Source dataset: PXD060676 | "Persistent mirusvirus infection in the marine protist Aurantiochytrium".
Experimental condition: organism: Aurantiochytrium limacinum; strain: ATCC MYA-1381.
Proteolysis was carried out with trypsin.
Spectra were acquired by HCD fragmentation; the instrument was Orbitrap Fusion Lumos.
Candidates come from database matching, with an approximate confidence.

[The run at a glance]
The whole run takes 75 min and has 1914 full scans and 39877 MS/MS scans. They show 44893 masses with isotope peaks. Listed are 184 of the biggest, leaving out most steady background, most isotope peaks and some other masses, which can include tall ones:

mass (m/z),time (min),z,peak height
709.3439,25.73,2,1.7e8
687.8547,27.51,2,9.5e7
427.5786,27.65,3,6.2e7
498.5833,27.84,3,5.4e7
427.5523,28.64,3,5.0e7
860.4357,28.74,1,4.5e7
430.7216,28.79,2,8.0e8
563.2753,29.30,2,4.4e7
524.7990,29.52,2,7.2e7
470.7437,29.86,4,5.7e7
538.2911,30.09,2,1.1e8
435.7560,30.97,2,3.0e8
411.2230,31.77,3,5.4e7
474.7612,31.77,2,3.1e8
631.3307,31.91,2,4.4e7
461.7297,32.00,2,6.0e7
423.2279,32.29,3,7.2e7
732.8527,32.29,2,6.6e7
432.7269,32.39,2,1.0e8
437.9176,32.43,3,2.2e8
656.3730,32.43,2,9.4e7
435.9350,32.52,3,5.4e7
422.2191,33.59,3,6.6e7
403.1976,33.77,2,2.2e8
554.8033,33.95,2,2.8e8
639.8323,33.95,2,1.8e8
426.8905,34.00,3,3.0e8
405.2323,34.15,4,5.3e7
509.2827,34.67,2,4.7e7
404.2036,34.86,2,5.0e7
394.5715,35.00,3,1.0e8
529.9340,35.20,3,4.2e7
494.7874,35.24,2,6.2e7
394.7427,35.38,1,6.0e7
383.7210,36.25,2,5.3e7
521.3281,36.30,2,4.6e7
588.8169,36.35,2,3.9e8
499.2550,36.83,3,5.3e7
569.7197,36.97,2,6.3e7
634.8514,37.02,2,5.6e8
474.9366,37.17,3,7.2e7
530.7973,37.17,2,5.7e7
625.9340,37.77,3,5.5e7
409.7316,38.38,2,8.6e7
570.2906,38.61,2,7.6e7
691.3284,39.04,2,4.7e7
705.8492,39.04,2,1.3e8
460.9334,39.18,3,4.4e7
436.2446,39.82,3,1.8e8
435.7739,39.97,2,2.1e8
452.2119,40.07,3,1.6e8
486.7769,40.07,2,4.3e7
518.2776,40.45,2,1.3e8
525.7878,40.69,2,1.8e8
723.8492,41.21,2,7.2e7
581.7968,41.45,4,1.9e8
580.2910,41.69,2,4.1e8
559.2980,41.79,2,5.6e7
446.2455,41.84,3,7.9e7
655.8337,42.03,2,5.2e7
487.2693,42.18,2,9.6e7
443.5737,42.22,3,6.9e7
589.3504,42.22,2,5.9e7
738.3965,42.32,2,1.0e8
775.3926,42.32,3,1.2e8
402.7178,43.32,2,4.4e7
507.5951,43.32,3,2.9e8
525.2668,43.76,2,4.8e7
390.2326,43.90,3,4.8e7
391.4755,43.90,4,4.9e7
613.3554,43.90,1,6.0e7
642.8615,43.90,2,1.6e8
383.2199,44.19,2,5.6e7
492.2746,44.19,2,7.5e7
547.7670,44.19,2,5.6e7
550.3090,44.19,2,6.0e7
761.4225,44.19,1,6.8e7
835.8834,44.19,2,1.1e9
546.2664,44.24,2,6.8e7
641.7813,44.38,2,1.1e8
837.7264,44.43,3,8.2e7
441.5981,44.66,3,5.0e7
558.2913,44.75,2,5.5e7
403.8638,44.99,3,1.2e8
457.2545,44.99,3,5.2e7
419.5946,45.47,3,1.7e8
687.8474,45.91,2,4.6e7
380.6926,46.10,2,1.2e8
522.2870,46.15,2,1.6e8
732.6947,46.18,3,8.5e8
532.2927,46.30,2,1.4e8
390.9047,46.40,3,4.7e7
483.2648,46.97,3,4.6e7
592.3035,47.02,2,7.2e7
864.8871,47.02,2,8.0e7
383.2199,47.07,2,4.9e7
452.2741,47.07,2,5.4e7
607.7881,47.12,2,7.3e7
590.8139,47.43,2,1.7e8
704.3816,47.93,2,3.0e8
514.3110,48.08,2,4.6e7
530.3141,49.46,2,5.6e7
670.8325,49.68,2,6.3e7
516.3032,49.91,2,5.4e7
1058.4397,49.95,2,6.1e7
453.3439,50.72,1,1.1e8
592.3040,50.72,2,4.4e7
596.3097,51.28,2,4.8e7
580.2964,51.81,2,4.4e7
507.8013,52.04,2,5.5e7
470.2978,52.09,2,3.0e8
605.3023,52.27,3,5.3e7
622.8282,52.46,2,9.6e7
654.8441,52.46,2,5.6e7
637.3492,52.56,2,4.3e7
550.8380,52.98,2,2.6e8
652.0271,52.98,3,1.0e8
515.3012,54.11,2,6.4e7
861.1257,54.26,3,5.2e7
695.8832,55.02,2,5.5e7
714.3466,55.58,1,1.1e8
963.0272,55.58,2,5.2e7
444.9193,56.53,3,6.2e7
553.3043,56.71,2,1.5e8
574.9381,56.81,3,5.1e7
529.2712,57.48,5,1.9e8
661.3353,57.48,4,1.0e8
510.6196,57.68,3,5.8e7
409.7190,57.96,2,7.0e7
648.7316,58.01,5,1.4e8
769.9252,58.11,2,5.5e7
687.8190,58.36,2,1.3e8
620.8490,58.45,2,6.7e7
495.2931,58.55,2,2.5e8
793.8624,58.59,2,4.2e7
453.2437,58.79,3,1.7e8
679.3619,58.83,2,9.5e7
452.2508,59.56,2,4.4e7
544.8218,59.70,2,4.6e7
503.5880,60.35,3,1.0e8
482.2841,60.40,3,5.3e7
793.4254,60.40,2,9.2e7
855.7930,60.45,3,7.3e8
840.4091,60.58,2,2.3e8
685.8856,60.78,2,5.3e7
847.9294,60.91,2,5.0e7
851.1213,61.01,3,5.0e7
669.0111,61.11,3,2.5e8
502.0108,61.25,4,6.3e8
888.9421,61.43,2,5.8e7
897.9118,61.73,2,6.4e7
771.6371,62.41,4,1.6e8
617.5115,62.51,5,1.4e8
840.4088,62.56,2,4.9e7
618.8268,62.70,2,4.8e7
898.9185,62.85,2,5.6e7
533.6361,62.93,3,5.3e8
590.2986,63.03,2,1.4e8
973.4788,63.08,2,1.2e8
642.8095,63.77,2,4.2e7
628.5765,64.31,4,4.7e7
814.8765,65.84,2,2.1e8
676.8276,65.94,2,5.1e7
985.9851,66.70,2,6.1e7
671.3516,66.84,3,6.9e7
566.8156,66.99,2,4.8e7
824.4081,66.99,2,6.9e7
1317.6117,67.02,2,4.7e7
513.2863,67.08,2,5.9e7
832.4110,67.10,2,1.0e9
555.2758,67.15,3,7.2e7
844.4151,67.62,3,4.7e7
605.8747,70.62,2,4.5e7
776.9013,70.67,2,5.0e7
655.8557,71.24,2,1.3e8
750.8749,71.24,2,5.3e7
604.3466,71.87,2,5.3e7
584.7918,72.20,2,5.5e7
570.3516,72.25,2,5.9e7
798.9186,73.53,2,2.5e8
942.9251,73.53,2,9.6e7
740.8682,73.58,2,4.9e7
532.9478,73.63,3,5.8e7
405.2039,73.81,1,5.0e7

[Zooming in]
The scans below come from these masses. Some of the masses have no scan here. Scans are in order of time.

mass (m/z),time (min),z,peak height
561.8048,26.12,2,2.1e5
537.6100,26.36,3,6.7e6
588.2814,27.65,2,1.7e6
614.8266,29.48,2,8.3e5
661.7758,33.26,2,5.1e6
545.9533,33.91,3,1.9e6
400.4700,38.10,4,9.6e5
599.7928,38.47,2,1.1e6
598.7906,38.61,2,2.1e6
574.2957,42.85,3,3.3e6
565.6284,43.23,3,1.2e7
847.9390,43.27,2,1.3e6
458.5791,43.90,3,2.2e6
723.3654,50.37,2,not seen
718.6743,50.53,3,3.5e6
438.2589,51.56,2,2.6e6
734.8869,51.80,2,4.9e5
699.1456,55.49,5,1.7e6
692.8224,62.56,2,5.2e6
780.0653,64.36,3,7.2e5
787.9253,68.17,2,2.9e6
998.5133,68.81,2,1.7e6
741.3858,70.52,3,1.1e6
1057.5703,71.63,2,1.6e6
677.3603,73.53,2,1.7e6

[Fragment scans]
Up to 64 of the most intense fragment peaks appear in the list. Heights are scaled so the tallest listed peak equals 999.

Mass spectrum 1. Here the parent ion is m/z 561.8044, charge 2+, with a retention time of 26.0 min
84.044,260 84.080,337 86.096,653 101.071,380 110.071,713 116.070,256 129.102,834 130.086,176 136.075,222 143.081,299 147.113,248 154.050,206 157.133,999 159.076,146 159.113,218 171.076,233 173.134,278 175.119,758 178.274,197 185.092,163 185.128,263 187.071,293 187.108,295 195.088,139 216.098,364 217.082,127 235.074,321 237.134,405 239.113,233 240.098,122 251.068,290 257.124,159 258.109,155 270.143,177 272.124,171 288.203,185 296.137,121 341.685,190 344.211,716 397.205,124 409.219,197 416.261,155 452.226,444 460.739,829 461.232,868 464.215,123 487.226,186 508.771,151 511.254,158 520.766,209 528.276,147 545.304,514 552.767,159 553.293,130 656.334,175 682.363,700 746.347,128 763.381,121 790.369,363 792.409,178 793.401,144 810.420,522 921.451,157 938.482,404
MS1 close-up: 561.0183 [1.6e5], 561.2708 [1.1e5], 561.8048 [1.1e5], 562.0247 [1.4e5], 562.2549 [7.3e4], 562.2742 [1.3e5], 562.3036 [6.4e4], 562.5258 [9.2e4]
Putative peptide: AIQQHEQIR (0.99)
Peak annotations:
84.044 E-H2O immonium
86.096 L/I immonium
101.071 Q immonium
110.071 H immonium
157.133 a_2
175.119 y_1
185.128 b_2
240.098 EQ-H2O internal
257.124 QQ internal
258.109 EQ internal
288.203 y_2
341.685 y_5^2+
397.205 y_6-NH3^2+
416.261 y_3
460.739 y_7-H2O^2+
461.232 y_7-NH3^2+
528.276 y_4-NH3
545.304 y_4
553.293 parent-NH3^2+
682.363 y_5
792.409 y_6-H2O
793.401 y_6-NH3
810.420 y_6
921.451 y_7-NH3
938.482 y_7

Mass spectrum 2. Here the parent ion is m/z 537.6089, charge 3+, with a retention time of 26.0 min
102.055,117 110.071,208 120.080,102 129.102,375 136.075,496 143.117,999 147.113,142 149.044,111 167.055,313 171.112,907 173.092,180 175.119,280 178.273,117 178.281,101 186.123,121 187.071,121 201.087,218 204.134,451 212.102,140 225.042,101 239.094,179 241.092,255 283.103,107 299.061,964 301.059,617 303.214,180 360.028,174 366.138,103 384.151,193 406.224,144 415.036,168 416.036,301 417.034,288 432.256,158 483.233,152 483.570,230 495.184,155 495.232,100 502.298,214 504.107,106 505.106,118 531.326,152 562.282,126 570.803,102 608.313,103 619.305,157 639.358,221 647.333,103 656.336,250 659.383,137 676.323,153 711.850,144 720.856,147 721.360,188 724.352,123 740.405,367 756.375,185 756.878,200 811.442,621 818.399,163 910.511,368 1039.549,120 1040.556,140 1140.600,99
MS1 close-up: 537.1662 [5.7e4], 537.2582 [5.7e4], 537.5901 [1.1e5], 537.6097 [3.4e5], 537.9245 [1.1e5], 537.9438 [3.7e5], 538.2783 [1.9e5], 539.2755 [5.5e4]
Putative peptide: no peptide assigned

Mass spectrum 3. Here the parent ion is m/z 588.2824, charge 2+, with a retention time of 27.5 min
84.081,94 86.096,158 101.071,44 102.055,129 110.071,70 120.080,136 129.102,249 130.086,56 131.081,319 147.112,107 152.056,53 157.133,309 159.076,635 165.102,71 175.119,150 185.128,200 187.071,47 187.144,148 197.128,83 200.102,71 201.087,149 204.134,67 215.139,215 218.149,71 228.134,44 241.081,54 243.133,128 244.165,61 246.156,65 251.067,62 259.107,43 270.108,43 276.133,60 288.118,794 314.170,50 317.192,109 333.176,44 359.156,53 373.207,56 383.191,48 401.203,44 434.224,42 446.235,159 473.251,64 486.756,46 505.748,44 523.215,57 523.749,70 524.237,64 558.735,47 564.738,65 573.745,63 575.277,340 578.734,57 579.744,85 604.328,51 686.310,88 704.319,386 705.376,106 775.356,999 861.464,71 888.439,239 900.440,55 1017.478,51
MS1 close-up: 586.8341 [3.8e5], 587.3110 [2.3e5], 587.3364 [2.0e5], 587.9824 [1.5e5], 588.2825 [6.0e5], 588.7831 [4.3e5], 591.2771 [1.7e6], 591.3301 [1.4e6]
Putative peptide: unidentified

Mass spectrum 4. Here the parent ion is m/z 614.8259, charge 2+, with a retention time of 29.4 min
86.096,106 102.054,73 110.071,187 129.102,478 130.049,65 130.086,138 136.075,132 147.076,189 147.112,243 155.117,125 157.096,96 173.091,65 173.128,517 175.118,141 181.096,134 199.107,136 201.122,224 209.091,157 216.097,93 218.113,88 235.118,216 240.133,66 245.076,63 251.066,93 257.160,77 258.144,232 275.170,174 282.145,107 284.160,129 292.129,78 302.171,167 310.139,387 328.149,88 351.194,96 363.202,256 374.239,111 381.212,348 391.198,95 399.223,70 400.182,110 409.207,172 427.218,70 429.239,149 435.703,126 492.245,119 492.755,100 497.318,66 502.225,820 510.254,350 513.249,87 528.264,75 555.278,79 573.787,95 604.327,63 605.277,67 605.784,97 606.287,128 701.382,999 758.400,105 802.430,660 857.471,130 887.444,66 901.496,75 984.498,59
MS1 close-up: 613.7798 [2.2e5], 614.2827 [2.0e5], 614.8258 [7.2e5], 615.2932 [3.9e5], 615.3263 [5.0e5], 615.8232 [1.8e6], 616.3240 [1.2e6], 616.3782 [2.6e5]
Putative peptide: EPTVTPTEVQK (0.99)
Peak annotations:
102.054 a_1
129.102 y_1-H2O
130.086 y_1-NH3
147.112 y_1
199.107 a_2
209.091 b_2-H2O
257.160 y_2-H2O
258.144 y_2-NH3
275.170 y_2
284.160 TVT-H2O internal
302.171 TVT internal
310.139 b_3-H2O
328.149 b_3
351.194 y_6^2+
374.239 y_3
399.223 a_4
409.207 b_4-H2O
427.218 b_4
510.254 b_5-H2O
528.264 b_5
555.278 PTEVQ internal
604.327 y_5
701.382 y_6
802.430 y_7
901.496 y_8

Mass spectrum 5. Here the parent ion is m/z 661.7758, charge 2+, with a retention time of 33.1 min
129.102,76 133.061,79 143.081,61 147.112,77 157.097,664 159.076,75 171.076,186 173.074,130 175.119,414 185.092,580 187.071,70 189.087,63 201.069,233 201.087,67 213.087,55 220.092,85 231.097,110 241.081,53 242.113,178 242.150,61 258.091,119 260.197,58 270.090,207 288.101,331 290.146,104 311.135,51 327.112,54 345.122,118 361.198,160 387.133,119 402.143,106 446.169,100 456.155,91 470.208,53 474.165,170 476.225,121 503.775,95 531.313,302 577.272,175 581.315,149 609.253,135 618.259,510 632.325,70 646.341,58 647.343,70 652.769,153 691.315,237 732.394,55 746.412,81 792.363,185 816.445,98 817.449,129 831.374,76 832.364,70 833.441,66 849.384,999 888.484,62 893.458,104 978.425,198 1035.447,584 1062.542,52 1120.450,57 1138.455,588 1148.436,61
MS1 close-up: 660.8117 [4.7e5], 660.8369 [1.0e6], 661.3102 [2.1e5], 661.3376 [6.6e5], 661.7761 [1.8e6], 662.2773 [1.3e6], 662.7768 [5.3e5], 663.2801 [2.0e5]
Putative peptide: SPCGEGTNTWDR (0.99)
Peak annotations:
157.097 a_2
159.076 GT internal
173.074 PC-CO internal
175.119 y_1
185.092 b_2
187.071 GE internal
201.069 PC internal
258.091 PCG internal
270.090 b_3-H2O
288.101 b_3
290.146 y_2
327.112 b_4-H2O
345.122 b_4
387.133 PCGE internal
446.169 a_5
456.155 b_5-H2O
474.165 b_5
476.225 y_3
577.272 y_4
609.253 y_11-H2O^2+
618.259 y_11^2+
652.769 parent-H2O^2+
691.315 y_5
792.363 y_6
831.374 y_7-H2O
832.364 y_7-NH3
849.384 y_7
978.425 y_8
1035.447 y_9
1120.450 y_10-H2O
1138.455 y_10
1148.436 b_11

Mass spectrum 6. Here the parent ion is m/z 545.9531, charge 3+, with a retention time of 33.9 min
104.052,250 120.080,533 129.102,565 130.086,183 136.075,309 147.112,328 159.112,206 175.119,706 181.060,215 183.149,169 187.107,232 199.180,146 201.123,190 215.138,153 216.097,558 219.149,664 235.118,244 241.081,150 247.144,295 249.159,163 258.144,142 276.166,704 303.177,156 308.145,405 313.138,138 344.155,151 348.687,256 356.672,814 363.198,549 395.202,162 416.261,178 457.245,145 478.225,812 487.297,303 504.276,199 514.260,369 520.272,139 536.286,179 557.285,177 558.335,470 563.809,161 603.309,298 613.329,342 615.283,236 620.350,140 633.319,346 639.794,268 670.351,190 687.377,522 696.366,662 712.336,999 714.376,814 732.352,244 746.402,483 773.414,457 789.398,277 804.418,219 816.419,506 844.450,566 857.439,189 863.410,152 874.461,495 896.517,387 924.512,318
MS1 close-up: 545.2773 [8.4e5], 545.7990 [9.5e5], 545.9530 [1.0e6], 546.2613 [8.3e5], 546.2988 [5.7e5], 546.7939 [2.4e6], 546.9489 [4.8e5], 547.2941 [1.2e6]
Putative peptide: RIEDVTPIPHDSTR (0.99)
Peak annotations:
175.119 y_1
276.166 y_2
308.145 y_5^2+
348.687 b_6-H2O^2+
356.672 y_6^2+
363.198 y_3
478.225 y_4
514.260 b_4
613.329 b_5
615.283 y_5
696.366 b_6-H2O
712.336 y_6
714.376 b_6
896.517 a_8
924.512 b_8

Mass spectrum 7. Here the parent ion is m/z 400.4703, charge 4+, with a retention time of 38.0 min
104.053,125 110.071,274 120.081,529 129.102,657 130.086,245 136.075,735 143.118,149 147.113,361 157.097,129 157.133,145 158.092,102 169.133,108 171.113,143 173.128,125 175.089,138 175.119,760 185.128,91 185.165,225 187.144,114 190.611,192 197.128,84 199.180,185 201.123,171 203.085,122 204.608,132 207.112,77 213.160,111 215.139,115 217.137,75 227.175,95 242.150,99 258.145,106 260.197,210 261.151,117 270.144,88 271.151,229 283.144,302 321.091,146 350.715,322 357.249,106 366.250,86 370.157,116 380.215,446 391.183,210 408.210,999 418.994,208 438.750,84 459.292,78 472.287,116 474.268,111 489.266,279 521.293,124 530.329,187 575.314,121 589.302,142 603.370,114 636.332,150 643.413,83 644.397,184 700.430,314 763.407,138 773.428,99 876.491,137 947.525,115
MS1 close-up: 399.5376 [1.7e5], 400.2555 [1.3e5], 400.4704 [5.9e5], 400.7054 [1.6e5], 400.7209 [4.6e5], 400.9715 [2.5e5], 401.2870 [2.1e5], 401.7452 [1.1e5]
Putative peptide: unassigned

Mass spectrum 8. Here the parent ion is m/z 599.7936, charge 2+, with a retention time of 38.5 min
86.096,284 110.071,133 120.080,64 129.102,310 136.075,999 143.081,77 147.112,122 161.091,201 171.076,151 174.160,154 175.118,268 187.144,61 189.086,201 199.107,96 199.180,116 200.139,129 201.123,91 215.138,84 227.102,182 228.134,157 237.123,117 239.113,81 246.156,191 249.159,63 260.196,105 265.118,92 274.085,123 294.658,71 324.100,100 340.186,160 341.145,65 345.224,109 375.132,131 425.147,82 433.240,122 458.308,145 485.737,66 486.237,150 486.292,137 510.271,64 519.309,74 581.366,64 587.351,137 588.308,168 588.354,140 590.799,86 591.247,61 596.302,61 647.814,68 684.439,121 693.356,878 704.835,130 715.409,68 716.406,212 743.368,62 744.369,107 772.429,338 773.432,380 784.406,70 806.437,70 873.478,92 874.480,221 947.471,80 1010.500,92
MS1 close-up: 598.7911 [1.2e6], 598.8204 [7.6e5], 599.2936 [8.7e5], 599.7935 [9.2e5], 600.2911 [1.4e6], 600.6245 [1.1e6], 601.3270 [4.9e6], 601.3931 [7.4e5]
Putative peptide: GCYTGQEIVAR picked at isotope +2 (0.50); else GCYTGQELVAR picked at isotope +2 (0.50)
Peak annotations, assuming the first:
86.096 L/I immonium
136.075 Y immonium
175.118 y_1
246.156 y_2
324.100 b_3
345.224 y_3
425.147 b_4
458.308 y_4
587.351 y_5
588.354 y_5 13C
715.409 y_6
772.429 y_7
773.432 y_7 13C
873.478 y_8
874.480 y_8 13C

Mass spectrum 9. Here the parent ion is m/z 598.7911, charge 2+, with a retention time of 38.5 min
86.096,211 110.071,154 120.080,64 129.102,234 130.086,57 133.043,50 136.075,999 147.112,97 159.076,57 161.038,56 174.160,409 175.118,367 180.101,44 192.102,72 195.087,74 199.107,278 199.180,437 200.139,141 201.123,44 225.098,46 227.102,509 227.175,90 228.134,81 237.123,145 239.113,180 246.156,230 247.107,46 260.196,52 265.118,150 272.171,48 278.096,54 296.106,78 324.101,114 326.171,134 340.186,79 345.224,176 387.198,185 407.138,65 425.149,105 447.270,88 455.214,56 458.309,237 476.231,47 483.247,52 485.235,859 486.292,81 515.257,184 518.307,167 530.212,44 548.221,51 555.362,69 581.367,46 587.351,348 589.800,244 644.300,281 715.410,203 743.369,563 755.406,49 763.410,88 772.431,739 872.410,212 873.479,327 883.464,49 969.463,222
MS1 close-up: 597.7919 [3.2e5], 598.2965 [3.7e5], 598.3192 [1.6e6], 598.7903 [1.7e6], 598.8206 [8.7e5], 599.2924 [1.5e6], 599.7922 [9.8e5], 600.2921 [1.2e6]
Putative peptide: GCYTGQEIVAR (0.50); else GCYTGQELVAR (0.50)
Peak annotations, assuming the first:
86.096 L/I immonium
133.043 a_2
136.075 Y immonium
161.038 b_2
175.118 y_1
246.156 y_2
296.106 a_3
324.101 b_3
345.224 y_3
407.138 b_4-H2O
425.149 b_4
458.309 y_4
587.351 y_5
715.410 y_6
755.406 y_7-NH3
772.431 y_7
873.479 y_8

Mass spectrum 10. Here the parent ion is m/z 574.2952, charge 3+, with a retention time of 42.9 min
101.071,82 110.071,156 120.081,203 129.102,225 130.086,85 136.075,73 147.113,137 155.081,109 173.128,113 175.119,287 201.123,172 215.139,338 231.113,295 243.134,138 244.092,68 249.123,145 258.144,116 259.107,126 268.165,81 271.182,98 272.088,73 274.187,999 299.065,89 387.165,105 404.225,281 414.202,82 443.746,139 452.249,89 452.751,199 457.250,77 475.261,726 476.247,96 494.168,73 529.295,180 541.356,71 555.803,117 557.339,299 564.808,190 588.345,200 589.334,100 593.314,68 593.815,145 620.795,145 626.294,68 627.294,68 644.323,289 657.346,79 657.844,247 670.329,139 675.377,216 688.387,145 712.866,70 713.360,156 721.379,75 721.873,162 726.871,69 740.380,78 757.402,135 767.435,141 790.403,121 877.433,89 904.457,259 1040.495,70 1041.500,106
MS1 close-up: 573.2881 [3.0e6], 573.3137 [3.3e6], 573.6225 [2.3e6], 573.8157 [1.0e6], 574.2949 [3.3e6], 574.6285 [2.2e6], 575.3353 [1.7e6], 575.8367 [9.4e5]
Putative peptide: none found

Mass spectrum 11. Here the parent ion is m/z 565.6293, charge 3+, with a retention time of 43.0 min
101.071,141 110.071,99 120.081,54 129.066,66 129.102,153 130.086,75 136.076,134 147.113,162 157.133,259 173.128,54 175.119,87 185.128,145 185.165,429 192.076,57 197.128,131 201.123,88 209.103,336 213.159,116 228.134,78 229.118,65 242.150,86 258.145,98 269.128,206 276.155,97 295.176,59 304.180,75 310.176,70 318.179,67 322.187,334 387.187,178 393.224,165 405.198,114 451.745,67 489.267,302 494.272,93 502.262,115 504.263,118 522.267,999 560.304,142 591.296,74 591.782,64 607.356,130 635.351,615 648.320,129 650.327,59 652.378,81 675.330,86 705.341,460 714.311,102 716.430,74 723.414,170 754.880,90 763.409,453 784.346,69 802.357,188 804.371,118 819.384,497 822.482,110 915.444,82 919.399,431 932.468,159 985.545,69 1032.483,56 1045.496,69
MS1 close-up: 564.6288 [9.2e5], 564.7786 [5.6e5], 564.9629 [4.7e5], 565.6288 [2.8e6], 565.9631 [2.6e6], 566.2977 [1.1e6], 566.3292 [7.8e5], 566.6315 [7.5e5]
Putative peptide: no peptide assigned

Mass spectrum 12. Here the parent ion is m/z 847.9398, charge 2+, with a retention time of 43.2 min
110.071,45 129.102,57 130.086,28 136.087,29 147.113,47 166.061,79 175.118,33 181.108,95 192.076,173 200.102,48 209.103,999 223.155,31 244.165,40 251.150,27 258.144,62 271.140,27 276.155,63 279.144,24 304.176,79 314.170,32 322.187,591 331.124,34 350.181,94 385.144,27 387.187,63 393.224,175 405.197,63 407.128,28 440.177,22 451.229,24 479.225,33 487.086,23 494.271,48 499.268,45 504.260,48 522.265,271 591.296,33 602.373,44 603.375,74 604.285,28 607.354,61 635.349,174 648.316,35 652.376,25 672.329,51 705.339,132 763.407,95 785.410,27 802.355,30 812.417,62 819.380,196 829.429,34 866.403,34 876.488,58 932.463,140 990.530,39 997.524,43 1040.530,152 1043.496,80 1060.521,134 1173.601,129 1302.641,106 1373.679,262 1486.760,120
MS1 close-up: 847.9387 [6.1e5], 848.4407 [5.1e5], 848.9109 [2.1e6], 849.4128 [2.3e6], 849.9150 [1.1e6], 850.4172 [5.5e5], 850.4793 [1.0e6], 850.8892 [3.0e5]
Putative peptide: unknown

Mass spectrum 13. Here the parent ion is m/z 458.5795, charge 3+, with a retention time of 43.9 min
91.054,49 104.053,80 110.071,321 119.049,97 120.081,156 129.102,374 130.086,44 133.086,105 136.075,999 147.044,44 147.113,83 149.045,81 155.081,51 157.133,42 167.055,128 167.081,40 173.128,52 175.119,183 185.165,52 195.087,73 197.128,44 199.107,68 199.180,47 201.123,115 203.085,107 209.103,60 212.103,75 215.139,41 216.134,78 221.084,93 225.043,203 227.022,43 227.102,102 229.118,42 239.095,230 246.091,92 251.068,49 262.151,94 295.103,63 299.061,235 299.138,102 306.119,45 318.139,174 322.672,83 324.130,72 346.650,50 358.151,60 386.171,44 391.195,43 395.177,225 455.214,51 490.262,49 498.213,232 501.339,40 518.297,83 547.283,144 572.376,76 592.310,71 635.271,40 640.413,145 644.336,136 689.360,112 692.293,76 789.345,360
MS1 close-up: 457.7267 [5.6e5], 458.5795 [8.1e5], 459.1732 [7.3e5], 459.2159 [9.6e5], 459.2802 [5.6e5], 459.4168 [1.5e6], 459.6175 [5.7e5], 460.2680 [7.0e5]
Putative peptide: KIEFPNPGVESR picked at isotope +1 (0.90)
Peak annotations:
120.081 F immonium
175.119 y_1
262.151 y_2
322.672 y_6^2+
391.195 y_3
490.262 y_4
518.297 b_4
547.283 y_5
644.336 y_6

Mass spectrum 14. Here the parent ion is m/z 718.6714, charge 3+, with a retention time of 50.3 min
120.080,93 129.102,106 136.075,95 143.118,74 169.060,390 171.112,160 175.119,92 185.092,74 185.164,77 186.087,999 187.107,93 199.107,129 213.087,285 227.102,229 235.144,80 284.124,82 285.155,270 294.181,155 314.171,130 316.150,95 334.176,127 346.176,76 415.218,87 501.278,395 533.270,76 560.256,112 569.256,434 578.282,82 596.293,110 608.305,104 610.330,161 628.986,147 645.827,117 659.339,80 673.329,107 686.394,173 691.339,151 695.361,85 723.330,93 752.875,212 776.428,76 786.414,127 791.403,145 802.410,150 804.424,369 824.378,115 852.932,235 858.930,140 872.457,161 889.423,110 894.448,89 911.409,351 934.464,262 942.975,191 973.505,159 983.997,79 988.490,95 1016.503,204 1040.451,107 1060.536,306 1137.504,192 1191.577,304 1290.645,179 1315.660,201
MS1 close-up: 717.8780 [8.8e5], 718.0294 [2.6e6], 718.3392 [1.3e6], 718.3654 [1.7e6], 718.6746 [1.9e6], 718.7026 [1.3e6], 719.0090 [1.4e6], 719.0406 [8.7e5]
Putative peptide: KFAADGTLPDPESTDNAEFK picked at isotope +1 (0.99)
Peak annotations:
120.080 F immonium
129.102 y_1-H2O
294.181 y_2
346.176 b_7^2+
533.270 b_5
560.256 y_10-H2O^2+
569.256 y_10^2+
608.305 y_5
673.329 b_7-H2O
691.339 b_7
723.330 y_6
776.428 a_8
786.414 b_8-H2O
804.424 b_8
824.378 y_7
911.409 y_8
1016.503 b_10
1040.451 y_9
1137.504 y_10

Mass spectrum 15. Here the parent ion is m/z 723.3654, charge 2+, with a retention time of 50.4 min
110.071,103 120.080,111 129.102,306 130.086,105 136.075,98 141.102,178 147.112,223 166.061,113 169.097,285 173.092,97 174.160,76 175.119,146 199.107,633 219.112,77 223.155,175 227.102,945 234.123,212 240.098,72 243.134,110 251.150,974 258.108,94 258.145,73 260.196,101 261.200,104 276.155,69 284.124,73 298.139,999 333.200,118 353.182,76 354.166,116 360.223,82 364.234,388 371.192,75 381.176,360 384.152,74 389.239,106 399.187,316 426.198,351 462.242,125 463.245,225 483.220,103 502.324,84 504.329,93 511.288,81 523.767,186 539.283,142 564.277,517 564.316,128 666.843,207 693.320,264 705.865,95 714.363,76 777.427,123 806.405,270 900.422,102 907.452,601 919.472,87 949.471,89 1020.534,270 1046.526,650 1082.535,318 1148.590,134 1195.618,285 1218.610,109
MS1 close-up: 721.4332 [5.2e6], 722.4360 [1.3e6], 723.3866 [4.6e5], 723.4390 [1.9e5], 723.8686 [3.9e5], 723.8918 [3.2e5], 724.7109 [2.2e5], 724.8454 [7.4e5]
Putative peptide: PAEQLTLEPYER (0.99)
Peak annotations:
136.075 Y immonium
141.102 a_2
169.097 b_2
175.119 y_1
298.139 b_3
353.182 EQL-H2O internal
371.192 EQL internal
426.198 b_4
511.288 a_5
539.283 b_5
564.277 y_4
693.320 y_5
714.363 parent-H2O^2+
806.405 y_6
907.452 y_7
1020.534 y_8
1148.590 y_9

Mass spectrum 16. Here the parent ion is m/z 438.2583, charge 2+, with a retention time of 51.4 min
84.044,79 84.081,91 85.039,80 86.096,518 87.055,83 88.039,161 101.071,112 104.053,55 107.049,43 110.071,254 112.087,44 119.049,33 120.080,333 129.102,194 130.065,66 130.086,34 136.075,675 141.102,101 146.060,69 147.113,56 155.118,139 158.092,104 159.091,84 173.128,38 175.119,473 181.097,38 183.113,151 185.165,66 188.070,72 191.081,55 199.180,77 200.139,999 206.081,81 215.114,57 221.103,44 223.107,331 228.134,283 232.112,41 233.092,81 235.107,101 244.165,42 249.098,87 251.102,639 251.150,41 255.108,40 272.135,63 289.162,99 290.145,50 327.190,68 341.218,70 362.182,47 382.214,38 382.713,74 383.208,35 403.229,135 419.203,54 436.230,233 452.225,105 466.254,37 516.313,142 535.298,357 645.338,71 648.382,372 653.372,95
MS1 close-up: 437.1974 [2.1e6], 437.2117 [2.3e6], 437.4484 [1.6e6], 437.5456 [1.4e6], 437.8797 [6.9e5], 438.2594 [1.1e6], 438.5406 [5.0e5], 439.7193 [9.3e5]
Putative peptide: NIIVGFGR (0.95)
Peak annotations:
86.096 L/I immonium
87.055 a_1
112.087 R-NH3 immonium
120.080 F immonium
158.092 y_1-NH3
175.119 y_1
200.139 a_2
215.114 y_2-NH3
228.134 b_2
341.218 b_3
362.182 y_3-NH3
419.203 y_4-NH3
436.230 y_4
535.298 y_5
648.382 y_6

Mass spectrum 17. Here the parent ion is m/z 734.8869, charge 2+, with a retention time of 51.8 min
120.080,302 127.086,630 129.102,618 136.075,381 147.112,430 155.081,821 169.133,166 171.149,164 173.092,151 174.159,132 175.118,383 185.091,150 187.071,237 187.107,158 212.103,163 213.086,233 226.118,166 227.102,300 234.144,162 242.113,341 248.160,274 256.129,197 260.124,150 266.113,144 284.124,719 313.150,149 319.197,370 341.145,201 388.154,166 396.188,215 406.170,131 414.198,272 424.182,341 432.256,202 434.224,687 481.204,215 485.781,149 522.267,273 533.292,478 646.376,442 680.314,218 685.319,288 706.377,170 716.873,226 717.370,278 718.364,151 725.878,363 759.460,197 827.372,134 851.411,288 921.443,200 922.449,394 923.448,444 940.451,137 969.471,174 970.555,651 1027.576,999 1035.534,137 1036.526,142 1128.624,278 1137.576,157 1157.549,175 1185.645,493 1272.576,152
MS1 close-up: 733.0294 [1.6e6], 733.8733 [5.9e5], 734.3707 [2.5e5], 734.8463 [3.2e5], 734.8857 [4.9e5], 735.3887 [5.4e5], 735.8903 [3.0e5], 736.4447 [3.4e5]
Putative peptide: GPEGTGPNLLVDATK (0.99)
Peak annotations:
127.086 a_2
129.102 y_1-H2O
147.112 y_1
155.081 b_2
173.092 AT internal
187.071 EG internal
212.103 PN internal
227.102 PE internal
248.160 y_2
256.129 a_3
266.113 b_3-H2O
284.124 b_3
313.150 a_4
319.197 y_3
341.145 b_4
424.182 b_5-H2O
434.224 y_4
481.204 b_6-H2O
485.781 y_9^2+
533.292 y_5
646.376 y_6
706.377 y_14^2+
725.878 parent-H2O^2+
759.460 y_7
970.555 y_9
1027.576 y_10
1128.624 y_11
1185.645 y_12

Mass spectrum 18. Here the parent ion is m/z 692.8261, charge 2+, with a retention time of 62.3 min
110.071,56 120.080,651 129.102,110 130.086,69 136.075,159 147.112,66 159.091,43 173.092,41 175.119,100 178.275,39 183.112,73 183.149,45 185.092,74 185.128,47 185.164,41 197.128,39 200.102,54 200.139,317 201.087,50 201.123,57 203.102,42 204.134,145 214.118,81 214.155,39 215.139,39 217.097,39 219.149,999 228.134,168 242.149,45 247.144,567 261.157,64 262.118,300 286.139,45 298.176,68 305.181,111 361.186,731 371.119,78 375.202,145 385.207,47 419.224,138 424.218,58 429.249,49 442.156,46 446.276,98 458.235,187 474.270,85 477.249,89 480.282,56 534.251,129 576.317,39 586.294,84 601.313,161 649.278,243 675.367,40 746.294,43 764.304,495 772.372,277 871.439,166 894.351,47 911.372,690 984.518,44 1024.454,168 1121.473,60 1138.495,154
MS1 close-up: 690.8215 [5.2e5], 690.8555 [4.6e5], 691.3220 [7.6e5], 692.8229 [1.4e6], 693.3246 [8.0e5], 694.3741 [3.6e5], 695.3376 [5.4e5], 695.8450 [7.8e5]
Putative peptide: VFNLFDDDNTGK (0.99)
Peak annotations:
120.080 F immonium
129.102 y_1-H2O
130.086 y_1-NH3
147.112 y_1
200.139 NL-CO internal
204.134 y_2
219.149 a_2
228.134 NL internal
247.144 b_2
262.118 FN internal
305.181 y_3
361.186 b_3
375.202 FNL internal
419.224 y_4
446.276 a_4
474.270 b_4
534.251 y_5
649.278 y_6
746.294 y_7-H2O
764.304 y_7
894.351 y_8-NH3
911.372 y_8
1024.454 y_9
1121.473 y_10-NH3
1138.495 y_10

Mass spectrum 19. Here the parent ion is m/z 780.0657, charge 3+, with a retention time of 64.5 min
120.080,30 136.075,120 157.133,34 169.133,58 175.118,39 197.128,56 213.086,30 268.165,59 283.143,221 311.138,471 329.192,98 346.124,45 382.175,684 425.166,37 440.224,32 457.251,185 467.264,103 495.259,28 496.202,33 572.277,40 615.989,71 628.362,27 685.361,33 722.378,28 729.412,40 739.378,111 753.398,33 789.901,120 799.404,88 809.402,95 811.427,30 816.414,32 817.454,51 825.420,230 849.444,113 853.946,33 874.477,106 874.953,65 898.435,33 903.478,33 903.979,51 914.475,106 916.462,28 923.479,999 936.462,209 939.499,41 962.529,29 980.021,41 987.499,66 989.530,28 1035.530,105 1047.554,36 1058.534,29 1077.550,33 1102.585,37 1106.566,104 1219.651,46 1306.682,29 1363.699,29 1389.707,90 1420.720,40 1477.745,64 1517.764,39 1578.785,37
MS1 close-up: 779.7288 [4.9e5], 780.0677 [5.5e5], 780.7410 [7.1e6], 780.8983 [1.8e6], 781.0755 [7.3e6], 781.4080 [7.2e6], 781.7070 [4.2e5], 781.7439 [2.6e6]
Putative peptide: ETETAVLLHEHDIPTLEFSR picked at isotope +1 (0.80)
Peak annotations:
120.080 F immonium
175.118 y_1
213.086 b_2-H2O
849.444 y_7
853.946 y_14^2+
903.478 y_15^2+
903.979 y_15^2+ 13C
962.529 y_8
1077.550 y_9

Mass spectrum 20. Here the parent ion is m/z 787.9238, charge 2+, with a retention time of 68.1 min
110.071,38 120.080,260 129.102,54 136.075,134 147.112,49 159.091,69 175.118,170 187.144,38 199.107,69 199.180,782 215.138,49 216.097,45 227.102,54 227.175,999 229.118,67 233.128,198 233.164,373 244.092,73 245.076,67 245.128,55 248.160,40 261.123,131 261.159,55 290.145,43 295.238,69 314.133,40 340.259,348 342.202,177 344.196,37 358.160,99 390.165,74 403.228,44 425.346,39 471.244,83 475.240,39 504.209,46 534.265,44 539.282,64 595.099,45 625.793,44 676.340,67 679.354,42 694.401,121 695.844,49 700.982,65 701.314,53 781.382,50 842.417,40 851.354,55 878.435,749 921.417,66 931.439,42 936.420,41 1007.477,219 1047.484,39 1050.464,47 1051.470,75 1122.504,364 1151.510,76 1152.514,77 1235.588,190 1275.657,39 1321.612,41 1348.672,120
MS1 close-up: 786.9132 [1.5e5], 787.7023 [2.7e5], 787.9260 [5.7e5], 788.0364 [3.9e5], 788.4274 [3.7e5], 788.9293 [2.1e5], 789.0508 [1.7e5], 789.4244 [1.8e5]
Putative peptide: LIILDEPTNYLDR (0.99)
Peak annotations:
136.075 Y immonium
175.118 y_1
199.107 PT internal
199.180 a_2
216.097 TN internal
227.102 EP internal
227.175 b_2
229.118 LD internal
245.076 DE internal
290.145 y_2
340.259 b_3
342.202 ILD internal
358.160 LDE internal
403.228 y_3
471.244 ILDE internal
781.382 y_6
878.435 y_7
1007.477 y_8
1122.504 y_9
1235.588 y_10
1348.672 y_11

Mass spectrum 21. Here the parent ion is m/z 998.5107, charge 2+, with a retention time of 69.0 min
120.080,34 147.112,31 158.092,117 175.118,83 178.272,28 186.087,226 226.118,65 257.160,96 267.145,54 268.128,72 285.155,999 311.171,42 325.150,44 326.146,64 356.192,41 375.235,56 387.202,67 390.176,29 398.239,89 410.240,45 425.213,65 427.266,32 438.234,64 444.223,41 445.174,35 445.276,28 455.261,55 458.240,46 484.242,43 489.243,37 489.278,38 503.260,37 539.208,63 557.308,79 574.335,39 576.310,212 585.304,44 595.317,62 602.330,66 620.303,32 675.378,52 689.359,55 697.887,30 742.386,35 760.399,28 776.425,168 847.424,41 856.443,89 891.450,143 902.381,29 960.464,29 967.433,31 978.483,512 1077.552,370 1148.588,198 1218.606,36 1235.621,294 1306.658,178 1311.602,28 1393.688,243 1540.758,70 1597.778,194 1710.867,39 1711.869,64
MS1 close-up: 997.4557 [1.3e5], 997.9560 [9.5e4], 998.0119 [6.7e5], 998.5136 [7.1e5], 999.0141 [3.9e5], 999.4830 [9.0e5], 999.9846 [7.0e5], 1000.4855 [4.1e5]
Putative peptide: NAVIGFSASAVSDTVSNSIR picked at isotope +1 (0.99)
Peak annotations:
120.080 F immonium
158.092 a_2
175.118 y_1
186.087 b_2
257.160 a_3
267.145 b_3-H2O
268.128 b_3-NH3
285.155 b_3
375.235 y_3
398.239 b_4
427.266 a_5
438.234 b_5-NH3
455.261 b_5
489.278 y_4
574.335 a_6
576.310 y_5
585.304 b_6-NH3
602.330 b_6
675.378 y_6
689.359 b_7
742.386 b_8-H2O
760.399 b_8
776.425 y_7
847.424 b_9
891.450 y_8
960.464 y_9-H2O
978.483 y_9
1077.552 y_10
1148.588 y_11
1235.621 y_12
1306.658 y_13
1393.688 y_14
1540.758 y_15
1597.778 y_16
1710.867 y_17
1711.869 y_17 13C

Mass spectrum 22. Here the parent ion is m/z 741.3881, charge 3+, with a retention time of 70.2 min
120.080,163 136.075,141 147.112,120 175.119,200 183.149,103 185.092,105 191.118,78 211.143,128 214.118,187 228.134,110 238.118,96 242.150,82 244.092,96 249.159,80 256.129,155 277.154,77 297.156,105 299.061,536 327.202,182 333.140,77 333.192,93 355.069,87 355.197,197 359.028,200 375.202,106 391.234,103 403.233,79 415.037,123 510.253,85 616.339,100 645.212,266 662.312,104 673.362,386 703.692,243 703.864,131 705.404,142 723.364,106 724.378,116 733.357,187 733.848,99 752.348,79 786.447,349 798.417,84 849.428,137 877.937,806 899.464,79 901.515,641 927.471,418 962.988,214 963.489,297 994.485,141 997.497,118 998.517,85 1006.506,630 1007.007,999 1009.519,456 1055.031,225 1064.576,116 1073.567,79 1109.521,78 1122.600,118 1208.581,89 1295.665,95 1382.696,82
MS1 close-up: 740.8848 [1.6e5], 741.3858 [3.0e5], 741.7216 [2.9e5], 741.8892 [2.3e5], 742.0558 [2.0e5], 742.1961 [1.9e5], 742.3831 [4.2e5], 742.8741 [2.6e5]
Putative peptide: IPSAVGYQPTLATDLGALQER, carrying a sodium ion in place of a proton (+21.982 Da) at an undetermined site (0.90)
Peak annotations:
136.075 Y immonium
175.119 y_1
183.149 a_2
211.143 b_2
228.134 AVG internal
238.118 PSA-H2O internal
242.150 LGA internal
256.129 PSA internal
355.197 PSAV internal
616.339 y_5
673.362 y_6
703.692 y_20^3+
703.864 y_13^2+
786.447 y_7
798.417 b_8-H2O
849.428 y_15^2+
877.937 y_16^2+
927.471 y_17^2+
962.988 y_18^2+
963.489 y_18^2+ 13C
997.497 b_10-NH3
1006.506 y_19^2+
1007.007 y_19^2+ 13C
1055.031 y_20^2+

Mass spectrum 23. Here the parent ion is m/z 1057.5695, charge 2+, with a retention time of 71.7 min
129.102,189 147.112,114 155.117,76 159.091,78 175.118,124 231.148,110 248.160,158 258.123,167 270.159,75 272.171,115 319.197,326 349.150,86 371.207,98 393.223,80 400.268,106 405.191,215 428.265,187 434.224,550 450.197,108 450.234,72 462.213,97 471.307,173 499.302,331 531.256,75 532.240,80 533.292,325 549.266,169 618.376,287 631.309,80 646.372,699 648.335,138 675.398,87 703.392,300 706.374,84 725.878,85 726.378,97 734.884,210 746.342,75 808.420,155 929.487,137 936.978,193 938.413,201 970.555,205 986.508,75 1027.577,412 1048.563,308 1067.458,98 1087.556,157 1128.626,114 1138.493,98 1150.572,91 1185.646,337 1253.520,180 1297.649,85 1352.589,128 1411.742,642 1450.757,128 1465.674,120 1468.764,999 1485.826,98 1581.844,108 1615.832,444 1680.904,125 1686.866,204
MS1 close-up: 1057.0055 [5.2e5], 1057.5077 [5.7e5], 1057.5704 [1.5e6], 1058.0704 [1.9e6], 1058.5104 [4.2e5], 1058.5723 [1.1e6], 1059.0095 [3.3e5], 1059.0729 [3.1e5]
Against scan 17, this peptide measures about 645.37 Da heavier. Shared peaks include that scan's y_3, y_4, y_5, y_9, y_10, y_11, y_12 and y_14^2+. Moved by the same mass: that scan's b_3 to 929.487 (b_8 here), b_4 to 986.508 (b_9 here).
Putative peptide: KIWAFGPEGTGPNLLVDATK (0.99)
Peak annotations:
129.102 y_1-H2O
147.112 y_1
159.091 W immonium
248.160 y_2
258.123 WA internal
319.197 y_3
371.207 IWA internal
400.268 a_3
405.191 WAF internal
428.265 b_3
434.224 y_4
462.213 WAFG internal
471.307 a_4
499.302 b_4
533.292 y_5
618.376 a_5
646.372 b_5
675.398 a_6
703.392 b_6
706.374 y_14^2+
725.878 b_14-H2O^2+
726.378 b_14-H2O^2+ 13C
734.884 b_14^2+
808.420 y_16^2+
929.487 b_8
936.978 y_18^2+
970.555 y_9
986.508 b_9
1027.577 y_10
1048.563 parent-H2O^2+
1087.556 b_10
1128.626 y_11
1185.646 y_12
1411.742 y_14
1450.757 b_14-H2O
1468.764 b_14
1581.844 b_15
1615.832 y_16
1680.904 b_16
1686.866 y_17

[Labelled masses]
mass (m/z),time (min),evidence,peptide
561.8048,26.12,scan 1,AIQQHEQIR
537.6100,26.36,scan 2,no label
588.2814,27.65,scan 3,no label
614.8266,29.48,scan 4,EPTVTPTEVQK
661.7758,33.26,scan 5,SPCGEGTNTWDR
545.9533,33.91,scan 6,RIEDVTPIPHDSTR
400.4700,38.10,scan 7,no label
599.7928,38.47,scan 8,GCYTGQEIVAR picked at isotope +2 (I or L uncertain)
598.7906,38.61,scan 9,GCYTGQEIVAR (I or L uncertain)
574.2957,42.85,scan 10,no label
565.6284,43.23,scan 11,no label
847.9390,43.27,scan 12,no label
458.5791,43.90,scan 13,KIEFPNPGVESR picked at isotope +1
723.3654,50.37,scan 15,PAEQLTLEPYER
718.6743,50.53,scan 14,KFAADGTLPDPESTDNAEFK picked at isotope +1
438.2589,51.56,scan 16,NIIVGFGR
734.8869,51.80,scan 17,GPEGTGPNLLVDATK
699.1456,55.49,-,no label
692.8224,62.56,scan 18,VFNLFDDDNTGK
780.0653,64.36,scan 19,ETETAVLLHEHDIPTLEFSR picked at isotope +1 (uncertain)
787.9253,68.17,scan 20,LIILDEPTNYLDR
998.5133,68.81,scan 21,NAVIGFSASAVSDTVSNSIR picked at isotope +1
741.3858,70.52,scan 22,"IPSAVGYQPTLATDLGALQER, carrying a sodium ion in place of a proton (+21.982 Da) at an undetermined site"
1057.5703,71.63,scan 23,KIWAFGPEGTGPNLLVDATK
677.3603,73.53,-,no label